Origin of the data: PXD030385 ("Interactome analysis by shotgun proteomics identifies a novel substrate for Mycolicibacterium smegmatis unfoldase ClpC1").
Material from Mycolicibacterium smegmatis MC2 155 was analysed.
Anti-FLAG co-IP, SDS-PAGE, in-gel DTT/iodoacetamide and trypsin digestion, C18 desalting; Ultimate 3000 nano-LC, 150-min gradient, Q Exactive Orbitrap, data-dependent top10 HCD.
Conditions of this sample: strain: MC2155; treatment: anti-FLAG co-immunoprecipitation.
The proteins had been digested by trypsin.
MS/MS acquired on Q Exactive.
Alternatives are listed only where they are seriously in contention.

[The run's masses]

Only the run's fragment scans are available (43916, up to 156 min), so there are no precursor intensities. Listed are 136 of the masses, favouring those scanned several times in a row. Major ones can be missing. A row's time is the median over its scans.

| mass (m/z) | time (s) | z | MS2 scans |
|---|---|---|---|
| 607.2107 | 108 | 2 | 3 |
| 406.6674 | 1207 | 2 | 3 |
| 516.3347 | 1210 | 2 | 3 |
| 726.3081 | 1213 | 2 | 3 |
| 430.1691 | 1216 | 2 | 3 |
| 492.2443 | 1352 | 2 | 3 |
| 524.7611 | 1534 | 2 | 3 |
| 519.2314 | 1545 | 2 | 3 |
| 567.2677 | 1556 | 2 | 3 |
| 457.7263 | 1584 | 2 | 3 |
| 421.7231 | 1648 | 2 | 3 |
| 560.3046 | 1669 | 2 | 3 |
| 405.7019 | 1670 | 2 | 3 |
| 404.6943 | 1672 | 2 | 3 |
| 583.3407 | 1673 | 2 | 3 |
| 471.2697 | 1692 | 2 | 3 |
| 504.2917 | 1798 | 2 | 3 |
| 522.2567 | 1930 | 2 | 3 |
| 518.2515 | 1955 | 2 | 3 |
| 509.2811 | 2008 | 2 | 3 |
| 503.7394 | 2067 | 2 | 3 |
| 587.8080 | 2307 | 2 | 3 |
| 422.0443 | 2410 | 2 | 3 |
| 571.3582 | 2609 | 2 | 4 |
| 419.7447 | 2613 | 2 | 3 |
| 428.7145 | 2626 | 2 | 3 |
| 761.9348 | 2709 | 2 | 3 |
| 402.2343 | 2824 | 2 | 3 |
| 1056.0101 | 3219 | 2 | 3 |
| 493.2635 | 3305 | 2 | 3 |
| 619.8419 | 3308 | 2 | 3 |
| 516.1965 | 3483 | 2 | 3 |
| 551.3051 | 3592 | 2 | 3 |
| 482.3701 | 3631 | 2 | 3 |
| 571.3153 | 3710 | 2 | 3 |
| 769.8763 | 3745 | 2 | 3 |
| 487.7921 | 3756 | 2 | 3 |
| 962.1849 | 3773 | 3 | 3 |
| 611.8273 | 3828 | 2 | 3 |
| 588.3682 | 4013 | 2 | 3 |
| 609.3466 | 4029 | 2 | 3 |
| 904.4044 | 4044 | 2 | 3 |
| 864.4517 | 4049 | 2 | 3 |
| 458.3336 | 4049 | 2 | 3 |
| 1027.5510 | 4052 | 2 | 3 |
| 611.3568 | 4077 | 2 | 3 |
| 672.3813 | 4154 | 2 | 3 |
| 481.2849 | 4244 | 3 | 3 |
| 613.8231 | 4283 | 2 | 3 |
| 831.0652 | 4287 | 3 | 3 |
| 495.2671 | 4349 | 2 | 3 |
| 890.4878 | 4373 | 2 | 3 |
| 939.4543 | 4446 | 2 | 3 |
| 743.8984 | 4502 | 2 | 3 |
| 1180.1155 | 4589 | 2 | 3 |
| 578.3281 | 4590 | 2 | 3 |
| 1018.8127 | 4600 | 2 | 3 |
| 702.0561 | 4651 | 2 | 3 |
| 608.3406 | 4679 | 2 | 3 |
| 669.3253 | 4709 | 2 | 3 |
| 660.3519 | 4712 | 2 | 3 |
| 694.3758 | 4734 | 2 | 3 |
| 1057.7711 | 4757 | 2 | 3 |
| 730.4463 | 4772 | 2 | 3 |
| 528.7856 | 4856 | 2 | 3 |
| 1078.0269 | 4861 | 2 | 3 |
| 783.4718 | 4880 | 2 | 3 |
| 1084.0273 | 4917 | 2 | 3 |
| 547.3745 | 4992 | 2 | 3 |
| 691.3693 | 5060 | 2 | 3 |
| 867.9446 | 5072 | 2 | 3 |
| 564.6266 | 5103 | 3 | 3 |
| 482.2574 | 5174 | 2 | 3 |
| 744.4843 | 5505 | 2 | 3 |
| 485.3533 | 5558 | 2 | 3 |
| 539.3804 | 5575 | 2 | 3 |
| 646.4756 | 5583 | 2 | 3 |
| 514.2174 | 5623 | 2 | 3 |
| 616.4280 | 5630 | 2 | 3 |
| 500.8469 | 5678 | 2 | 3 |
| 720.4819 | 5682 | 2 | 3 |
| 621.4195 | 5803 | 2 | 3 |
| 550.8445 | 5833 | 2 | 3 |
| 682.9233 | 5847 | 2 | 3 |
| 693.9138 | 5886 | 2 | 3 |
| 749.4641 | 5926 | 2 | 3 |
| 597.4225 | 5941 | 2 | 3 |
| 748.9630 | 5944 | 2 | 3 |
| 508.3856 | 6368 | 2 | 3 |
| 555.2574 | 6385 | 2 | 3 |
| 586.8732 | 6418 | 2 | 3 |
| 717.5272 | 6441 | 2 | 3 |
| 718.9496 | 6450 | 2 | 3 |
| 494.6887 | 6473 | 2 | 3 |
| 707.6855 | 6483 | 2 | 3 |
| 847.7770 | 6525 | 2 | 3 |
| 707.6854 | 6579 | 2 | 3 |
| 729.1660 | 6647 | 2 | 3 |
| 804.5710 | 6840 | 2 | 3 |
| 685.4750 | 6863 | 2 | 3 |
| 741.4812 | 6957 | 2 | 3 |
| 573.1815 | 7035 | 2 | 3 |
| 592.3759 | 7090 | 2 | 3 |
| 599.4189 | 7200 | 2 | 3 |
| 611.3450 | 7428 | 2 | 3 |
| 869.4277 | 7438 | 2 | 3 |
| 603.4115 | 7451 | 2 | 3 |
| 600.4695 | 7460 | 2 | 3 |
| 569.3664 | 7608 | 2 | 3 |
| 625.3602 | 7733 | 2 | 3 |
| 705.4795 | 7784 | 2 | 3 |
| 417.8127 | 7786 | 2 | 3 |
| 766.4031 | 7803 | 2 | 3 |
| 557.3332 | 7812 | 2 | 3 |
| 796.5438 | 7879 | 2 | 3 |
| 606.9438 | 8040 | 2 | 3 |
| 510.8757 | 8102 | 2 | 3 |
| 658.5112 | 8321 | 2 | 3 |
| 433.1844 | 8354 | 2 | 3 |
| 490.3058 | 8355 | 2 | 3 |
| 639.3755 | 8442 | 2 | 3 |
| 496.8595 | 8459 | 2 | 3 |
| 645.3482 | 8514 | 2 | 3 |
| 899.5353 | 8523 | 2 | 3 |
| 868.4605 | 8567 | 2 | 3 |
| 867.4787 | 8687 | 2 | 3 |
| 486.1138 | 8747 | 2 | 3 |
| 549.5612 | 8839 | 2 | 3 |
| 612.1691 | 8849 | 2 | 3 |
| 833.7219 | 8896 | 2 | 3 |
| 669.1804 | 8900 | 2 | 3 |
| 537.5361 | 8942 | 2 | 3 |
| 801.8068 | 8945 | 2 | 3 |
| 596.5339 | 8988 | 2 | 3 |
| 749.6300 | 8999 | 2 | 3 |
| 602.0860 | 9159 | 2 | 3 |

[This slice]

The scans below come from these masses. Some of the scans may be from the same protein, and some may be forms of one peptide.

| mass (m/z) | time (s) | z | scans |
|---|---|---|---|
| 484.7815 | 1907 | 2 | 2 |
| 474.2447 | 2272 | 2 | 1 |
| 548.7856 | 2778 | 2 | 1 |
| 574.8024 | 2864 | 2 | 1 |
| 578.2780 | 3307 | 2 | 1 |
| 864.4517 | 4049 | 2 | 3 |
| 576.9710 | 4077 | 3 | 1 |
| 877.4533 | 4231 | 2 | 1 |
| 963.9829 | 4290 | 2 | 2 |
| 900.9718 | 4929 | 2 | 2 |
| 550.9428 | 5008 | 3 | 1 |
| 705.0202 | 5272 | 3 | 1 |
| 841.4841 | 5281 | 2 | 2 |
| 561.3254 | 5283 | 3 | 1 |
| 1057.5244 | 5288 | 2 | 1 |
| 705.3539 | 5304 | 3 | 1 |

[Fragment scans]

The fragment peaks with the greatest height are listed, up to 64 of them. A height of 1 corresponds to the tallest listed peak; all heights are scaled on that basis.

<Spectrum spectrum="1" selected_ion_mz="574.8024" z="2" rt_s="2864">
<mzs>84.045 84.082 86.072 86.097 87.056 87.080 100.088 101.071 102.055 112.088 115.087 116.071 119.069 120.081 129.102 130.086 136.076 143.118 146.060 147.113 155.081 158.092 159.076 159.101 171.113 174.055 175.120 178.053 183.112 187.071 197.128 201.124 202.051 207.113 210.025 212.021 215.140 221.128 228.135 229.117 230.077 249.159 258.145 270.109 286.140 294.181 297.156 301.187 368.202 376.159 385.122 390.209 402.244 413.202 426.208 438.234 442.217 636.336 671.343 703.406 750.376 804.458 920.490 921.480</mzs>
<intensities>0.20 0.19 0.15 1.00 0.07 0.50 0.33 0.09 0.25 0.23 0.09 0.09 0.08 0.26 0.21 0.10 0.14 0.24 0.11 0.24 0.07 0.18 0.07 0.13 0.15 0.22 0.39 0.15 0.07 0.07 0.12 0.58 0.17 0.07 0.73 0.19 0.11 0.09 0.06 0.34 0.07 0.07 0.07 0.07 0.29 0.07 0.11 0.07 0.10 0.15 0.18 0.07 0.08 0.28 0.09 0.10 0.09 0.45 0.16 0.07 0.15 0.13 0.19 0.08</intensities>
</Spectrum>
Top candidate: VEGLNPTGSFK (prob. 99%)
Protein: Threonine synthase (thrC, A0R220)
Fragment assignments:
147.113 → y1
294.181 → y2
438.234 → y4
636.336 → y6
750.376 → y7
920.490 → y9
229.117 → b2
286.140 → b3
129.102 → y1-H2O
130.086 → y1-NH3
201.124 → a2
258.145 → a3
84.045 → imm(E-H2O)
84.082 → imm(K-NH3)
86.097 → imm(L/I)
87.056 → imm(N)
102.055 → imm(E)
120.081 → imm(F)

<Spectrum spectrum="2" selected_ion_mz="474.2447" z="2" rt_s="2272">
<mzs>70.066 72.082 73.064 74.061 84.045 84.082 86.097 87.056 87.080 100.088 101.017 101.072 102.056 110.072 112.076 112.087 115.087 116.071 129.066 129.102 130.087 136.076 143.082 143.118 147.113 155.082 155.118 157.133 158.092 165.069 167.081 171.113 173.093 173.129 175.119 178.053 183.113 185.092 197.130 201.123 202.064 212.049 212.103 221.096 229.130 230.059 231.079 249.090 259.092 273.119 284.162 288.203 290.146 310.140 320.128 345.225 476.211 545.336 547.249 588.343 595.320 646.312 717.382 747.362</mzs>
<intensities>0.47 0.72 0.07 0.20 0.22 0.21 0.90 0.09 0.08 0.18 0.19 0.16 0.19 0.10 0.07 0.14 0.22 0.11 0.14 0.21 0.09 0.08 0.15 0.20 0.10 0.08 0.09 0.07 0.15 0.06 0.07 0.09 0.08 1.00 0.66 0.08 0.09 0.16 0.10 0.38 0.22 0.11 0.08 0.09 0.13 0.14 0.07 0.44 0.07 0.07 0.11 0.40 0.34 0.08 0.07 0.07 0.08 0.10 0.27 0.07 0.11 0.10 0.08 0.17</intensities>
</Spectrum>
Top candidate: SLTVAADDR (prob. 99%)
Protein: 5-oxoprolinase (ATP-hydrolyzing) (MSMEI_3879, I7G417)
Fragment assignments:
175.119 → y1
290.146 → y2
476.211 → y4
547.249 → y5
646.312 → y6
747.362 → y7
201.123 → b2
158.092 → y1-NH3
273.119 → y2-NH3
183.113 → b2-H2O
284.162 → b3-H2O
173.129 → a2
115.087 → internal AA-CO
143.082 → internal AA
143.118 → internal VA-CO
171.113 → internal VA
72.082 → imm(V)
74.061 → imm(T)
86.097 → imm(L/I)
112.087 → imm(R-NH3)

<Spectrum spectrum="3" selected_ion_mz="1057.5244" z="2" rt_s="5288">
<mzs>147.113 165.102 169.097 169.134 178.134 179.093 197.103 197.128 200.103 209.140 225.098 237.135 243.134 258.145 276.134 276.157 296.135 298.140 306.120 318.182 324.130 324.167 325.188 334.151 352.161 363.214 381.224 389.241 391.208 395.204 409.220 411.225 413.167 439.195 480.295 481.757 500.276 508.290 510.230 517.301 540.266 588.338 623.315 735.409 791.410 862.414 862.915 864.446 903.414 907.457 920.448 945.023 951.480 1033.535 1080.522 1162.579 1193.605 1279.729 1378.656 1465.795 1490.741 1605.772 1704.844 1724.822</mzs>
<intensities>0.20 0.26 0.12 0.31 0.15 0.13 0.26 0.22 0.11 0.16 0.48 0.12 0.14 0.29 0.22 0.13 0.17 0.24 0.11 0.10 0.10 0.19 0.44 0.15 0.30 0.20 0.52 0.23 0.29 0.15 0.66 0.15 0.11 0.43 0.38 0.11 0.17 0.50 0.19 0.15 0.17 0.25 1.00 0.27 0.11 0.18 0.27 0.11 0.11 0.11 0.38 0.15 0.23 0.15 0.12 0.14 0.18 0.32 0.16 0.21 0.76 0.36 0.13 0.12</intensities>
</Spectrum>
Top candidate: IASHVDPAELESEFAQLEK picked at isotope +1 (prob. 99%)
Protein: 5-oxoprolinase (ATP-hydrolyzing) (MSMEI_3879, I7G417)
Fragment assignments:
147.113 → y1
276.157 → y2
389.241 → y3
517.301 → y4
588.338 → y5
735.409 → y6
864.446 → y7
951.480 → y8
1080.522 → y9
1193.605 → y10
1490.741 → y13
1605.772 → y14
1704.844 → y15
409.220 → b4
508.290 → b5
623.315 → b6
791.410 → b8
920.448 → b9
1033.535 → b10
1162.579 → b11
1378.656 → b13
1724.822 → b16
862.915 → b16++
258.145 → y2-H2O
500.276 → y4-NH3
391.208 → b4-H2O
381.224 → a4
480.295 → a5
169.097 → internal PA
197.103 → internal SH-CO
200.103 → internal AQ
209.140 → internal HV-CO
225.098 → internal SH
237.135 → internal HV
243.134 → internal EL
296.135 → internal ASH
298.140 → internal PAE
324.167 → internal SHV
352.161 → internal HVD
395.204 → internal ASHV
411.225 → internal PAEL
413.167 → internal DPAE
439.195 → internal SHVD
540.266 → internal PAELE

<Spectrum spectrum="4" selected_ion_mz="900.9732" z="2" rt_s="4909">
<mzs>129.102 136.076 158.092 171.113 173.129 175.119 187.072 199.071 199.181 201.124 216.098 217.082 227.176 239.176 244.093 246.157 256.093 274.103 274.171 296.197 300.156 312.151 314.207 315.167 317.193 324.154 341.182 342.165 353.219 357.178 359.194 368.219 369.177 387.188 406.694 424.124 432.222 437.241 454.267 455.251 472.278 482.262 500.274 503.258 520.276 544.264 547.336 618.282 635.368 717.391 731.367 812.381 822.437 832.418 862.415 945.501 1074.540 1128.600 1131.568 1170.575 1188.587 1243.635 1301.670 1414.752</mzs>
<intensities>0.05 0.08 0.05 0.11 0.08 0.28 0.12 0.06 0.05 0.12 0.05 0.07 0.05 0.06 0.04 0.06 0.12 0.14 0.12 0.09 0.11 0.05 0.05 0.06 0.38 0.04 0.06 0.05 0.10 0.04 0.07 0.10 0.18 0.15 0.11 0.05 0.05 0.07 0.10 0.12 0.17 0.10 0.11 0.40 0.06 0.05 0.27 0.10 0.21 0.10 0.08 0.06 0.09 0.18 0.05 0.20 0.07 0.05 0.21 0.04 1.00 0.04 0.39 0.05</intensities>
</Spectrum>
Top candidate: LGESLIGGELTLDADAAR (prob. 99%)
Protein: 5-oxoprolinase (ATP-hydrolyzing) (MSMEI_3879, I7G417)
Fragment assignments:
175.119 → y1
246.157 → y2
317.193 → y3
432.222 → y4
503.258 → y5
618.282 → y6
731.367 → y7
832.418 → y8
945.501 → y9
1074.540 → y10
1131.568 → y11
1188.587 → y12
1301.670 → y13
1414.752 → y14
171.113 → b2
300.156 → b3
387.188 → b4
500.274 → b5
158.092 → y1-NH3
1170.575 → y12-H2O
369.177 → b4-H2O
482.262 → b5-H2O
359.194 → a4
472.278 → a5
173.129 → internal SL-CO
187.072 → internal GE
199.071 → internal ES-H2O
199.181 → internal LI-CO
201.124 → internal SL
217.082 → internal ES
227.176 → internal LI
244.093 → internal GGE
256.093 → internal GES-H2O
274.103 → internal GES
296.197 → internal SLI-H2O
314.207 → internal SLI
357.178 → internal IGGE

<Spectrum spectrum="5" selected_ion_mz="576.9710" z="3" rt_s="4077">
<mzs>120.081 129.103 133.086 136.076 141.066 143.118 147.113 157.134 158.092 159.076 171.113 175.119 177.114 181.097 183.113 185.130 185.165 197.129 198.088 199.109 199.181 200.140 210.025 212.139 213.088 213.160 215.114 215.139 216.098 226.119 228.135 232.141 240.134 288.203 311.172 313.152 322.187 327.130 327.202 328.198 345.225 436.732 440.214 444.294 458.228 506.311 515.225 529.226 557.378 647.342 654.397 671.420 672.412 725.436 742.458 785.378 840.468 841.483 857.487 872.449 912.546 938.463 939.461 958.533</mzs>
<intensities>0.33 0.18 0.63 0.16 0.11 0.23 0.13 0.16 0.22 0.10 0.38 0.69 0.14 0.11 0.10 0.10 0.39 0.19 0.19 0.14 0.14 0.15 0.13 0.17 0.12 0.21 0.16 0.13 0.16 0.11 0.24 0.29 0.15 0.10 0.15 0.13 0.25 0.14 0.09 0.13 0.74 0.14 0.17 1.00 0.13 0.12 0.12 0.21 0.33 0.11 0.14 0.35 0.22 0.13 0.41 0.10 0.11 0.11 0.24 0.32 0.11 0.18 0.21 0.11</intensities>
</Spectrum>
Top candidate: LGGTEPTNTDANLVLGR picked at isotope +1 (prob. 99%)
Protein: 5-oxoprolinase (ATP-hydrolyzing) (MSMEI_3879, I7G417)
Fragment assignments:
175.119 → y1
232.141 → y2
345.225 → y3
444.294 → y4
557.378 → y5
671.420 → y6
742.458 → y7
857.487 → y8
958.533 → y9
171.113 → b2
228.135 → b3
458.228 → b5
158.092 → y1-NH3
215.114 → y2-NH3
328.198 → y3-NH3
654.397 → y6-NH3
725.436 → y7-NH3
311.172 → b4-H2O
440.214 → b5-H2O
143.118 → a2
200.140 → a3
141.066 → internal GT-H2O
159.076 → internal GT
181.097 → internal PT-H2O
185.165 → internal LV-CO
198.088 → internal TN-H2O
199.109 → internal PT
213.160 → internal LV
216.098 → internal TN
313.152 → internal PTN
327.202 → internal NLV
529.226 → internal PTNTD

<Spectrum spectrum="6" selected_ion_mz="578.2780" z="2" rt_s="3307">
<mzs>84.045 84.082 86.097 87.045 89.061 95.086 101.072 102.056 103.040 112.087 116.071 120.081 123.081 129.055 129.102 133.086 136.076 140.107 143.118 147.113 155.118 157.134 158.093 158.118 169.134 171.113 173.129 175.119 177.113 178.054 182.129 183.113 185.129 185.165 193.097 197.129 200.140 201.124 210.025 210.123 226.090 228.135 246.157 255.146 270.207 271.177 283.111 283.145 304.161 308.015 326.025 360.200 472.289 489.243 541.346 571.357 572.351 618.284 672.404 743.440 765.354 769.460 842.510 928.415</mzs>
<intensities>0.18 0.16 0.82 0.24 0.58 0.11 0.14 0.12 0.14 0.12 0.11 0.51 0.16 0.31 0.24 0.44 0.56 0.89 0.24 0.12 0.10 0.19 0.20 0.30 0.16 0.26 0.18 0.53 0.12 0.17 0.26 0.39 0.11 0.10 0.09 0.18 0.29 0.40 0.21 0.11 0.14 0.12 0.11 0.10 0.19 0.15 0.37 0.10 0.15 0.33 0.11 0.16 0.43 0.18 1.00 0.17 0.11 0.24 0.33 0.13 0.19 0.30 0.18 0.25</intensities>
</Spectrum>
Top candidate: QVYFEEAGGR (prob. 99%)
Protein: 5-oxoprolinase (ATP-hydrolyzing) (MSMEI_3879, I7G417)
Fragment assignments:
175.119 → y1
360.200 → y4
489.243 → y5
618.284 → y6
765.354 → y7
928.415 → y8
228.135 → b2
158.093 → y1-NH3
210.123 → b2-H2O
101.072 → a1
200.140 → a2
84.045 → imm(E-H2O)
102.056 → imm(E)
112.087 → imm(R-NH3)
120.081 → imm(F)
136.076 → imm(Y)

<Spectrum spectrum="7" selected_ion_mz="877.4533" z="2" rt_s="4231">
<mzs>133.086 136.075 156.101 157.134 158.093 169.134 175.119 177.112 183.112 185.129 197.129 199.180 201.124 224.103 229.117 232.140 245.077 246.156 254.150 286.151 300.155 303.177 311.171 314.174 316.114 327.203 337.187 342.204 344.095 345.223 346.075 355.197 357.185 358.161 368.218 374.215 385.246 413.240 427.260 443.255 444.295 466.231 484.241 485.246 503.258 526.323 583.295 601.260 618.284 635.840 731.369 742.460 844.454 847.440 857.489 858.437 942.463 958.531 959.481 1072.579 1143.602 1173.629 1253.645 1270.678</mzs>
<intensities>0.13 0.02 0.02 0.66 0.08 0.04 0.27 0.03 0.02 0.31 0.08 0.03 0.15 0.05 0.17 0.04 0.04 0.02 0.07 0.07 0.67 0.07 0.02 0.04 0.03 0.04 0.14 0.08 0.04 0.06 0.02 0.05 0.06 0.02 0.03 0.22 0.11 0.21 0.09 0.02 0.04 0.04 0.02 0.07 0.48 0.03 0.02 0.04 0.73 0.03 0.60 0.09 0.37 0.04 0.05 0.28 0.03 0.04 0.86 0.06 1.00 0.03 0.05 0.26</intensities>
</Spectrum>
Top candidate: [Delta:H(2)C(2)]-LGGTEPTNTDANLVLGR (prob. 85%)
Protein: 5-oxoprolinase (ATP-hydrolyzing) (MSMEI_3879, I7G417)
Fragment assignments:
175.119 → y1
232.140 → y2
345.223 → y3
444.295 → y4
742.460 → y7
857.489 → y8
958.531 → y9
1072.579 → y10
1173.629 → y11
1270.678 → y12
635.840 → y12++
197.129 → b2
254.150 → b3
355.197 → b4
484.241 → b5
158.093 → y1-NH3
427.260 → y4-NH3
1253.645 → y12-NH3
337.187 → b4-H2O
466.231 → b5-H2O
169.134 → a2
327.203 → a4

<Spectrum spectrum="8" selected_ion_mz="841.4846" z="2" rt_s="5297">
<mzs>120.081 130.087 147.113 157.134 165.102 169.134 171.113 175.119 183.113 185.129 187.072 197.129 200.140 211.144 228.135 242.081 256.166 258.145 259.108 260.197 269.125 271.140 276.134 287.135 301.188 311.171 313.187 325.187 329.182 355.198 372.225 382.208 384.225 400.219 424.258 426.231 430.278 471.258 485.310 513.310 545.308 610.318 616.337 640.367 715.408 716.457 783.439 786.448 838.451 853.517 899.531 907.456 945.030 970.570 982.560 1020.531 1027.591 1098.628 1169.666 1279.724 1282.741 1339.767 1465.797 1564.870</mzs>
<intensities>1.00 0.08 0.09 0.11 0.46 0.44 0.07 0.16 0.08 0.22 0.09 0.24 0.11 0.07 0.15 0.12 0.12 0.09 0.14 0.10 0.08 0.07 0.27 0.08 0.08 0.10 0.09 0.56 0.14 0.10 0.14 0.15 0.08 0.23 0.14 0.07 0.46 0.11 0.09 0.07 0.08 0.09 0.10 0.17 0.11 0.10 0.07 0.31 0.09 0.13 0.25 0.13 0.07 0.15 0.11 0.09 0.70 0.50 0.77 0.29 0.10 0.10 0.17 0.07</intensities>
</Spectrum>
Top candidate: LAASGIAAGAIAVADIAAR (prob. 99%)
Protein: 5-oxoprolinase (ATP-hydrolyzing) (MSMEI_3879, I7G417)
Fragment assignments:
175.119 → y1
430.278 → y4
545.308 → y5
616.337 → y6
715.408 → y7
786.448 → y8
899.531 → y9
970.570 → y10
1027.591 → y11
1098.628 → y12
1169.666 → y13
1282.741 → y14
1339.767 → y15
185.129 → b2
256.166 → b3
400.219 → b5
783.439 → b10
325.187 → b4-H2O
382.208 → b5-H2O
157.134 → a2
372.225 → a5
171.113 → internal GI
187.072 → internal AD
258.145 → internal SGI
271.140 → internal AAGA
287.135 → internal AASG
313.187 → internal GIAA
329.182 → internal ASGI

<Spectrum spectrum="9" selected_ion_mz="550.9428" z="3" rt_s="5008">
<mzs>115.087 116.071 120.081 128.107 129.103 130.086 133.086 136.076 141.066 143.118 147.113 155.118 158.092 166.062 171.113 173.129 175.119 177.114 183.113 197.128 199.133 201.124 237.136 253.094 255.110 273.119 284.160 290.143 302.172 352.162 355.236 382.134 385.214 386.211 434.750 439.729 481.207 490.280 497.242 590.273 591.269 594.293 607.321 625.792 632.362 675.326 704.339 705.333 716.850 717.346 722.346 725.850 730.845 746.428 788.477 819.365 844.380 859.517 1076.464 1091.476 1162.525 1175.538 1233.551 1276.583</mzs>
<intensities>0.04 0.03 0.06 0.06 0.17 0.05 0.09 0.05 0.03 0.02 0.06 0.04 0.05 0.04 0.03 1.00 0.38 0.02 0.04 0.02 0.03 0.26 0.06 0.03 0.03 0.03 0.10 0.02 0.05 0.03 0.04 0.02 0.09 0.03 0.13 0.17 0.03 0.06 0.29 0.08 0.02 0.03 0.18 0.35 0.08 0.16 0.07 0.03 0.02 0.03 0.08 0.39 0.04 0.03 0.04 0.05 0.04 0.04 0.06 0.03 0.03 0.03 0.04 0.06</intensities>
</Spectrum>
Against scan 2, this peptide measures about 703.33 Da heavier. The peaks in common include scan 2's b2, y1 and y2.
Top candidate: SLTVAADDRDGFLDR (prob. 99%)
Protein: 5-oxoprolinase (ATP-hydrolyzing) (MSMEI_3879, I7G417)
Fragment assignments:
175.119 → y1
290.143 → y2
607.321 → y5
722.346 → y6
439.729 → y7++
497.242 → y8++
590.273 → y10++
625.792 → y11++
675.326 → y12++
725.850 → y13++
201.124 → b2
302.172 → b3
158.092 → y1-NH3
273.119 → y2-NH3
704.339 → y6-H2O
1091.476 → y9-NH3
1162.525 → y10-NH3
1233.551 → y11-NH3
716.850 → y13-H2O++
183.113 → b2-H2O
284.160 → b3-H2O
173.129 → a2
143.118 → internal VA-CO
171.113 → internal VA
120.081 → imm(F)
717.346 → y13-H2O++ isotope

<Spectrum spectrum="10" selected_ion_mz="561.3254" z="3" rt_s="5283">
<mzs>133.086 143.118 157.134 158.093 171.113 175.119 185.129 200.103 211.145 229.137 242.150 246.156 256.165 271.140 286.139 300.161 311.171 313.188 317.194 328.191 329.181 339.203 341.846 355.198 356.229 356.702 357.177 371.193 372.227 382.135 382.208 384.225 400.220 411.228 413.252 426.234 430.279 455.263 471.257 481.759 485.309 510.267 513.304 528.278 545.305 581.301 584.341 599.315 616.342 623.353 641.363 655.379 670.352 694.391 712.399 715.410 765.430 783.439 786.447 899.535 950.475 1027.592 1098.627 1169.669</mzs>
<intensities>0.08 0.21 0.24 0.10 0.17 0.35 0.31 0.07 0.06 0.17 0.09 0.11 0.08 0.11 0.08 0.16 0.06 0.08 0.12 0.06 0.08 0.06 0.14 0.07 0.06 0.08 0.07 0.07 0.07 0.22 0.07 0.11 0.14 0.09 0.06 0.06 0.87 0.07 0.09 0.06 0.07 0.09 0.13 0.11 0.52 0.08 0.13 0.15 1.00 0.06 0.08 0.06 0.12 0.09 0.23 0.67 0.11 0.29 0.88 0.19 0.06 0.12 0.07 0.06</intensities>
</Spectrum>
The same neutral mass as scan 8, in a different charge state and at about the same time. The peaks in common include that scan's y5, y6, y7, y8, y9, y11, y12 and y13.
Top candidate: LAASGIAAGAIAVADIAAR (prob. 99%)
Protein: 5-oxoprolinase (ATP-hydrolyzing) (MSMEI_3879, I7G417)
Fragment assignments:
175.119 → y1
246.156 → y2
317.194 → y3
430.279 → y4
545.305 → y5
616.342 → y6
715.410 → y7
786.447 → y8
899.535 → y9
1027.592 → y11
1098.627 → y12
1169.669 → y13
185.129 → b2
256.165 → b3
400.220 → b5
513.304 → b6
584.341 → b7
655.379 → b8
712.399 → b9
783.439 → b10
158.093 → y1-NH3
413.252 → y4-NH3
528.278 → y5-NH3
599.315 → y6-NH3
382.208 → b5-H2O
694.391 → b9-H2O
765.430 → b10-H2O
157.134 → a2
372.227 → a5
485.309 → a6
143.118 → internal GI-CO
171.113 → internal GI
200.103 → internal AAG
242.150 → internal GIA
271.140 → internal AAGA
286.139 → internal VAD
313.188 → internal GIAA
329.181 → internal ASGI
357.177 → internal AVAD
371.193 → internal ADIA

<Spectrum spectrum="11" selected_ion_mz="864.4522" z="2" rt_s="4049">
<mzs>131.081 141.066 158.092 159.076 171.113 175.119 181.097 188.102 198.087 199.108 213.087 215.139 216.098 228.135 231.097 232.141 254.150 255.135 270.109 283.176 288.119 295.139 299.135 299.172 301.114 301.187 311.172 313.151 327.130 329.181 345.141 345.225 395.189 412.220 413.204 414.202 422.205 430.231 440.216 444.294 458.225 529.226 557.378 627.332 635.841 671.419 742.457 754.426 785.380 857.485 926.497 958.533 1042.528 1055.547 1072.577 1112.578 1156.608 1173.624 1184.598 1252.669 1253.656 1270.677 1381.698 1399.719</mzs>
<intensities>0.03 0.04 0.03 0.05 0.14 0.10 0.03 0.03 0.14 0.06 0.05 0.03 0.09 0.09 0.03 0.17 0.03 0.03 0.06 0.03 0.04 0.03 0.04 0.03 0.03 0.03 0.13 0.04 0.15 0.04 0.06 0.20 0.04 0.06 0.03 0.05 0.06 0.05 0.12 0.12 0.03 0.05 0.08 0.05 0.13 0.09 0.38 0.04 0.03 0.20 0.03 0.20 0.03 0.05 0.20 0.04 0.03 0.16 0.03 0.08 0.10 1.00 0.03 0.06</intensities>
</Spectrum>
Relative to scan 7, this peptide measures about 26.00 Da lighter. Recurring here: scan 7's y4, y7, y8, y9, y10, y11, y12 and y12++.
Top candidate: LGGTEPTNTDANLVLGR (prob. 99%)
Protein: 5-oxoprolinase (ATP-hydrolyzing) (MSMEI_3879, I7G417)
Fragment assignments:
175.119 → y1
232.141 → y2
345.225 → y3
444.294 → y4
557.378 → y5
671.419 → y6
742.457 → y7
857.485 → y8
958.533 → y9
1072.577 → y10
1173.624 → y11
1270.677 → y12
635.841 → y12++
1399.719 → y13
171.113 → b2
228.135 → b3
329.181 → b4
458.225 → b5
158.092 → y1-NH3
1055.547 → y10-NH3
1252.669 → y12-H2O
1253.656 → y12-NH3
627.332 → y12-NH3++
1381.698 → y13-H2O
311.172 → b4-H2O
440.216 → b5-H2O
301.187 → a4
430.231 → a5
131.081 → internal GT-CO
141.066 → internal GT-H2O
159.076 → internal GT
181.097 → internal PT-H2O
188.102 → internal TN-CO
198.087 → internal TN-H2O
199.108 → internal PT
213.087 → internal TE-H2O
216.098 → internal TN
231.097 → internal TE
270.109 → internal GTE-H2O
288.119 → internal GTE
295.139 → internal PTN-H2O
299.172 → internal ANL
301.114 → internal DAN
313.151 → internal PTN
345.141 → internal GGTE
414.202 → internal PTNT
529.226 → internal PTNTD

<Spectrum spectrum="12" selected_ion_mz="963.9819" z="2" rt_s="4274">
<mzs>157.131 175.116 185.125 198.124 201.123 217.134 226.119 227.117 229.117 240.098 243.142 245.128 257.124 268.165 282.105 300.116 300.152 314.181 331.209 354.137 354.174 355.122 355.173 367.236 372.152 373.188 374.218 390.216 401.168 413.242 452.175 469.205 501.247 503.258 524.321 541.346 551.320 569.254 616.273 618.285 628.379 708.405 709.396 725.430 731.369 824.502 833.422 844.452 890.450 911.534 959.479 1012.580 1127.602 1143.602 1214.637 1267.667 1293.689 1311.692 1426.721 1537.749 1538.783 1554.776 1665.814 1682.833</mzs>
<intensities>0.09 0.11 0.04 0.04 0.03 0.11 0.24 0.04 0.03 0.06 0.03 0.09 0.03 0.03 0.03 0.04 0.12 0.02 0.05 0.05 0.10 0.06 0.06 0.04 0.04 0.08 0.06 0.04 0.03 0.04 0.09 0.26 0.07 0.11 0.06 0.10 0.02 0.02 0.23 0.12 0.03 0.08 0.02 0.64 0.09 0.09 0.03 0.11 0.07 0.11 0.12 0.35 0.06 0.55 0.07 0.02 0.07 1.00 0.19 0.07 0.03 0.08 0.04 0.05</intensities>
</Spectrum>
Top candidate: FPQQDPSDTSVPSPLGVR (prob. 99%)
Protein: 5-oxoprolinase (ATP-hydrolyzing) (MSMEI_3879, I7G417)
Fragment assignments:
331.209 → y3
541.346 → y5
628.379 → y6
725.430 → y7
824.502 → y8
911.534 → y9
1012.580 → y10
1127.602 → y11
1214.637 → y12
1311.692 → y13
1426.721 → y14
1554.776 → y15
1682.833 → y16
890.450 → y17++
245.128 → b2
373.188 → b3
501.247 → b4
616.273 → b5
314.181 → y3-NH3
524.321 → y5-NH3
708.405 → y7-NH3
1293.689 → y13-H2O
1537.749 → y15-NH3
1665.814 → y16-NH3
227.117 → b2-H2O
355.173 → b3-H2O
217.134 → a2
198.124 → internal PQ-CO
226.119 → internal PQ
257.124 → internal QQ
268.165 → internal PLG
367.236 → internal PLGV
372.152 → internal QQD
401.168 → internal PSDT
469.205 → internal PQQD
551.320 → internal PSPLGV

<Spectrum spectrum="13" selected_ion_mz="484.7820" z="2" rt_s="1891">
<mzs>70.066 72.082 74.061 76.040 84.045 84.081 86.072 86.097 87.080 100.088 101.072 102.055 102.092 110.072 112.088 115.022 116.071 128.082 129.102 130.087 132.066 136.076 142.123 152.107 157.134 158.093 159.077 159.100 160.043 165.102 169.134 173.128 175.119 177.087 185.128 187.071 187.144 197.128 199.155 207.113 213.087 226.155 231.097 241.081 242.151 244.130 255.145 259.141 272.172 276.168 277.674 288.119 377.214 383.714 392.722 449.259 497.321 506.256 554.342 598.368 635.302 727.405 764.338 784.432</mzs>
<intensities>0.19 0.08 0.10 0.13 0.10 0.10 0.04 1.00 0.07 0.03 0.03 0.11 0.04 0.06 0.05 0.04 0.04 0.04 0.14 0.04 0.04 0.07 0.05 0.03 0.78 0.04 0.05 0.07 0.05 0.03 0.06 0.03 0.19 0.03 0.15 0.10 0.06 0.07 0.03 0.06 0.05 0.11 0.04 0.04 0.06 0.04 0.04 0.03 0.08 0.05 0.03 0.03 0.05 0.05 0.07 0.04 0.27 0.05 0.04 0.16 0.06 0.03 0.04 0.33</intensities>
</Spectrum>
Top candidate: AIGETPKPR (prob. 99%)
Protein: 5-oxoprolinase (ATP-hydrolyzing) (MSMEI_3879, I7G417)
Fragment assignments:
175.119 → y1
272.172 → y2
497.321 → y4
598.368 → y5
727.405 → y6
784.432 → y7
392.722 → y7++
449.259 → y8++
185.128 → b2
242.151 → b3
158.093 → y1-NH3
255.145 → y2-NH3
383.714 → y7-H2O++
157.134 → a2
159.077 → internal GE-CO
187.071 → internal GE
213.087 → internal ET-H2O
226.155 → internal PK
231.097 → internal ET
288.119 → internal GET
70.066 → imm(P)
74.061 → imm(T)
84.045 → imm(E-H2O)
84.081 → imm(K-NH3)
86.097 → imm(L/I)
102.055 → imm(E)
112.088 → imm(R-NH3)

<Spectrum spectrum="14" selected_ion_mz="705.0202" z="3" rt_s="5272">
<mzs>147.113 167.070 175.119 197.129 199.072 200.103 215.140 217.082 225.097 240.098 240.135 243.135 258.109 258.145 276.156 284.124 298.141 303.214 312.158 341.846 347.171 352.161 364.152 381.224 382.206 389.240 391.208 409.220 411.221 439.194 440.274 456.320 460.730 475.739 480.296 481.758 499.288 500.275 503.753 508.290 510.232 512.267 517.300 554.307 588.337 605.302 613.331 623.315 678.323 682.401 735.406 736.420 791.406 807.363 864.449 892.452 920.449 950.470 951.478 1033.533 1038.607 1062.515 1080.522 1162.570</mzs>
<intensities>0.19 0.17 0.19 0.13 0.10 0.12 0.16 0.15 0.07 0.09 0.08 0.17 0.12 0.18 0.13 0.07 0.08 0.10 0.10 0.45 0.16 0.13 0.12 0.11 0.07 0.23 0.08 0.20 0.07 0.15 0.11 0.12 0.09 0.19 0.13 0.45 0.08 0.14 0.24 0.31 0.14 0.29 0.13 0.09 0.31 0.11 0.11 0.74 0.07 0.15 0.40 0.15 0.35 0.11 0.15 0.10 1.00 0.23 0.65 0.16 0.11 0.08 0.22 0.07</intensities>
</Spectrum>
Top candidate: IASHVDPAELESEFAQLEK (prob. 99%)
Protein: 5-oxoprolinase (ATP-hydrolyzing) (MSMEI_3879, I7G417)
Fragment assignments:
147.113 → y1
276.156 → y2
389.240 → y3
517.300 → y4
588.337 → y5
735.406 → y6
864.449 → y7
951.478 → y8
1080.522 → y9
409.220 → b4
508.290 → b5
623.315 → b6
312.158 → b6++
791.406 → b8
920.449 → b9
460.730 → b9++
1033.533 → b10
1162.570 → b11
258.145 → y2-H2O
499.288 → y4-H2O
500.275 → y4-NH3
1062.515 → y9-H2O
391.208 → b4-H2O
605.302 → b6-H2O
381.224 → a4
480.296 → a5
892.452 → a9
199.072 → internal ES-H2O
200.103 → internal AQ
215.140 → internal EL-CO
217.082 → internal ES
225.097 → internal SH
243.135 → internal EL
284.124 → internal DPA
298.141 → internal PAE
347.171 → internal FAQ
352.161 → internal HVD
364.152 → internal SEF
411.221 → internal PAEL
439.194 → internal SHVD

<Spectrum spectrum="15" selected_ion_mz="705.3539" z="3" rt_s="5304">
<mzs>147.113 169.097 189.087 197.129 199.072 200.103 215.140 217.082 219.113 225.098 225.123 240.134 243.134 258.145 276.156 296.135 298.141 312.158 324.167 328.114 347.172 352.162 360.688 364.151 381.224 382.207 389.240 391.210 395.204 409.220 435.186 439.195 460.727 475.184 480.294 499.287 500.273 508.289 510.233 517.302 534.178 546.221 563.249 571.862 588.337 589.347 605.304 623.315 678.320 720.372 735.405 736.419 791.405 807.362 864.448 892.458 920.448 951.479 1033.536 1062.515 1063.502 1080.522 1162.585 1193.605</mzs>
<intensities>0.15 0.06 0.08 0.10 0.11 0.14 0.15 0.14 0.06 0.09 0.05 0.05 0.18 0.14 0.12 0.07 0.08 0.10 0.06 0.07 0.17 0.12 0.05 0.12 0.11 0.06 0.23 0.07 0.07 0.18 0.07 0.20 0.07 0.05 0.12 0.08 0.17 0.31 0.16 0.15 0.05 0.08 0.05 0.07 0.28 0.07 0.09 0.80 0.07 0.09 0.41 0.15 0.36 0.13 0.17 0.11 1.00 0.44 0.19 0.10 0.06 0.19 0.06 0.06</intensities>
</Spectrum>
Top candidate: IASHVDPAELESEFAQLEK picked at isotope +1 (prob. 99%)
Protein: 5-oxoprolinase (ATP-hydrolyzing) (MSMEI_3879, I7G417)
Fragment assignments:
147.113 → y1
276.156 → y2
389.240 → y3
517.302 → y4
588.337 → y5
735.405 → y6
864.448 → y7
951.479 → y8
1080.522 → y9
1193.605 → y10
409.220 → b4
508.289 → b5
623.315 → b6
312.158 → b6++
720.372 → b7
360.688 → b7++
791.405 → b8
920.448 → b9
460.727 → b9++
1033.536 → b10
1162.585 → b11
258.145 → y2-H2O
499.287 → y4-H2O
500.273 → y4-NH3
1062.515 → y9-H2O
1063.502 → y9-NH3
391.210 → b4-H2O
605.304 → b6-H2O
381.224 → a4
480.294 → a5
892.458 → a9
169.097 → internal PA
189.087 → internal ES-CO
199.072 → internal ES-H2O
200.103 → internal AQ
215.140 → internal EL-CO
217.082 → internal ES
219.113 → internal FA
225.098 → internal SH
225.123 → internal EL-H2O
243.134 → internal EL
296.135 → internal ASH
298.141 → internal PAE
324.167 → internal SHV
347.172 → internal FAQ
352.162 → internal HVD
364.151 → internal SEF
395.204 → internal ASHV
435.186 → internal SEFA
439.195 → internal SHVD

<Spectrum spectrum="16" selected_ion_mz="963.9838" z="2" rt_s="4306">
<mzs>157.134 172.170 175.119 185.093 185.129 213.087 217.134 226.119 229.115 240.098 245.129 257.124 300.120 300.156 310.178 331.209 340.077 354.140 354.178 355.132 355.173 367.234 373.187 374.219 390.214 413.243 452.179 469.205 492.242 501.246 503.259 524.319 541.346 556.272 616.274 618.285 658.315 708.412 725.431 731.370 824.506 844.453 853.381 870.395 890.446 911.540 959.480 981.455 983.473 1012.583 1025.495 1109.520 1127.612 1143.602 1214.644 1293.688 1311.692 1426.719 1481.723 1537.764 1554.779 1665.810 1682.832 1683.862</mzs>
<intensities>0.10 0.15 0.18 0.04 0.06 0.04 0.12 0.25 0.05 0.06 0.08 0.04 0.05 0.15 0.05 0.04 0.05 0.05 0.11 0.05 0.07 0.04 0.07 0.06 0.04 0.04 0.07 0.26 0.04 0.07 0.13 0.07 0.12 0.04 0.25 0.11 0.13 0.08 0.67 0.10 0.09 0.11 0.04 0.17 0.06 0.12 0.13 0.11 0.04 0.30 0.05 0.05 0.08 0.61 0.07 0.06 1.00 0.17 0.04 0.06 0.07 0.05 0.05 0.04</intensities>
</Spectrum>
Same precursor as scan 12. Recurring here: scan 12's y10, y11, y12, y13, y14, y15, y16 and y17++.
Top candidate: FPQQDPSDTSVPSPLGVR (prob. 99%)
Protein: 5-oxoprolinase (ATP-hydrolyzing) (MSMEI_3879, I7G417)
Fragment assignments:
175.119 → y1
331.209 → y3
541.346 → y5
725.431 → y7
824.506 → y8
911.540 → y9
1012.583 → y10
1127.612 → y11
1214.644 → y12
1311.692 → y13
1426.719 → y14
1554.779 → y15
1682.832 → y16
890.446 → y17++
245.129 → b2
373.187 → b3
501.246 → b4
616.274 → b5
524.319 → y5-NH3
708.412 → y7-NH3
1293.688 → y13-H2O
1537.764 → y15-NH3
1665.810 → y16-NH3
355.173 → b3-H2O
217.134 → a2
185.093 → internal PS
213.087 → internal DP
226.119 → internal PQ
257.124 → internal QQ
300.120 → internal DPS
354.178 → internal PQQ
367.234 → internal PLGV
469.205 → internal PQQD

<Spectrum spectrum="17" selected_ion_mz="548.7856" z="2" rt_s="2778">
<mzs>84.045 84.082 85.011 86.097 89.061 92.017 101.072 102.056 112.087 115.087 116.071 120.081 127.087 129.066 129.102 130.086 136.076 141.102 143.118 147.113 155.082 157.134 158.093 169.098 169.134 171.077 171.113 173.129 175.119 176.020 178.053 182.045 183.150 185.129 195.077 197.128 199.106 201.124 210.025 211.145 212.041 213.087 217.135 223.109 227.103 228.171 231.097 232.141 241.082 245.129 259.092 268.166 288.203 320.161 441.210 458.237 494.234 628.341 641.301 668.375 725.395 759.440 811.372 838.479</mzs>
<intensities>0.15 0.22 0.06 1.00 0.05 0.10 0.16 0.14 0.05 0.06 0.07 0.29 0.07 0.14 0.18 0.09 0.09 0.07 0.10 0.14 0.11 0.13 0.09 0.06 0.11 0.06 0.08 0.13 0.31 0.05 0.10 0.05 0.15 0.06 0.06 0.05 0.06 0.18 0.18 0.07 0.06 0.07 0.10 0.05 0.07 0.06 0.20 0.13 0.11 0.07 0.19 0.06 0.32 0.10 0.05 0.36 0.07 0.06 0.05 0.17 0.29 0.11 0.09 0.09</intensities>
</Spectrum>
Top candidate: EEIGPLPEGR (prob. 99%)
Protein: GAF family protein (MSMEG_5241, A0R2U9)
Fragment assignments:
175.119 → y1
232.141 → y2
458.237 → y4
668.375 → y6
725.395 → y7
838.479 → y8
259.092 → b2
158.093 → y1-NH3
441.210 → y4-NH3
241.082 → b2-H2O
102.056 → a1
231.097 → a2
268.166 → internal IGP
84.045 → imm(E-H2O)
86.097 → imm(L/I)
112.087 → imm(R-NH3)

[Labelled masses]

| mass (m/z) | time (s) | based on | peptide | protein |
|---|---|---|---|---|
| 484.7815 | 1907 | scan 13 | AIGETPKPR | 5-oxoprolinase (ATP-hydrolyzing) (I7G417) |
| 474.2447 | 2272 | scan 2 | SLTVAADDR | 5-oxoprolinase (ATP-hydrolyzing) (I7G417) |
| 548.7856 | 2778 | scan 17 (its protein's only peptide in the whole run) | EEIGPLPEGR | GAF family protein (A0R2U9) (rests on one peptide) |
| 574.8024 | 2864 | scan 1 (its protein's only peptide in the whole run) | VEGLNPTGSFK | thrC (rests on one peptide) |
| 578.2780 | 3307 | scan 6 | QVYFEEAGGR | 5-oxoprolinase (ATP-hydrolyzing) (I7G417) |
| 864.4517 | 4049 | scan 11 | LGGTEPTNTDANLVLGR | 5-oxoprolinase (ATP-hydrolyzing) (I7G417) |
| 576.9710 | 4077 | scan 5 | LGGTEPTNTDANLVLGR picked at isotope +1 | 5-oxoprolinase (ATP-hydrolyzing) (I7G417) |
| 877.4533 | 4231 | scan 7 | [Delta:H(2)C(2)]-LGGTEPTNTDANLVLGR | 5-oxoprolinase (ATP-hydrolyzing) (I7G417) |
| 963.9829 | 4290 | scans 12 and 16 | FPQQDPSDTSVPSPLGVR | 5-oxoprolinase (ATP-hydrolyzing) (I7G417) |
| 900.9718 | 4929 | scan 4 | LGESLIGGELTLDADAAR | 5-oxoprolinase (ATP-hydrolyzing) (I7G417) |
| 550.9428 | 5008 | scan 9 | SLTVAADDRDGFLDR | 5-oxoprolinase (ATP-hydrolyzing) (I7G417) |
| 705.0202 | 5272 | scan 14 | IASHVDPAELESEFAQLEK | 5-oxoprolinase (ATP-hydrolyzing) (I7G417) |
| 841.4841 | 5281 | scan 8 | LAASGIAAGAIAVADIAAR | 5-oxoprolinase (ATP-hydrolyzing) (I7G417) |
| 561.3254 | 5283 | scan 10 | LAASGIAAGAIAVADIAAR | 5-oxoprolinase (ATP-hydrolyzing) (I7G417) |
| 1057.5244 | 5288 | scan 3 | IASHVDPAELESEFAQLEK picked at isotope +1 | 5-oxoprolinase (ATP-hydrolyzing) (I7G417) |
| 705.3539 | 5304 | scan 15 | IASHVDPAELESEFAQLEK picked at isotope +1 | 5-oxoprolinase (ATP-hydrolyzing) (I7G417) |

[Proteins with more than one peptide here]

- Scans 2, 3, 4, 5, 6, 7, 8, 9, 10, 11, 12, 13, 14, 15 and 16: 9 peptides of 5-oxoprolinase (ATP-hydrolyzing) (MSMEI_3879, I7G417). These scans cover residues 21-39, 123-157, 260-278, 310-324 and 355-391 of its 446 residues.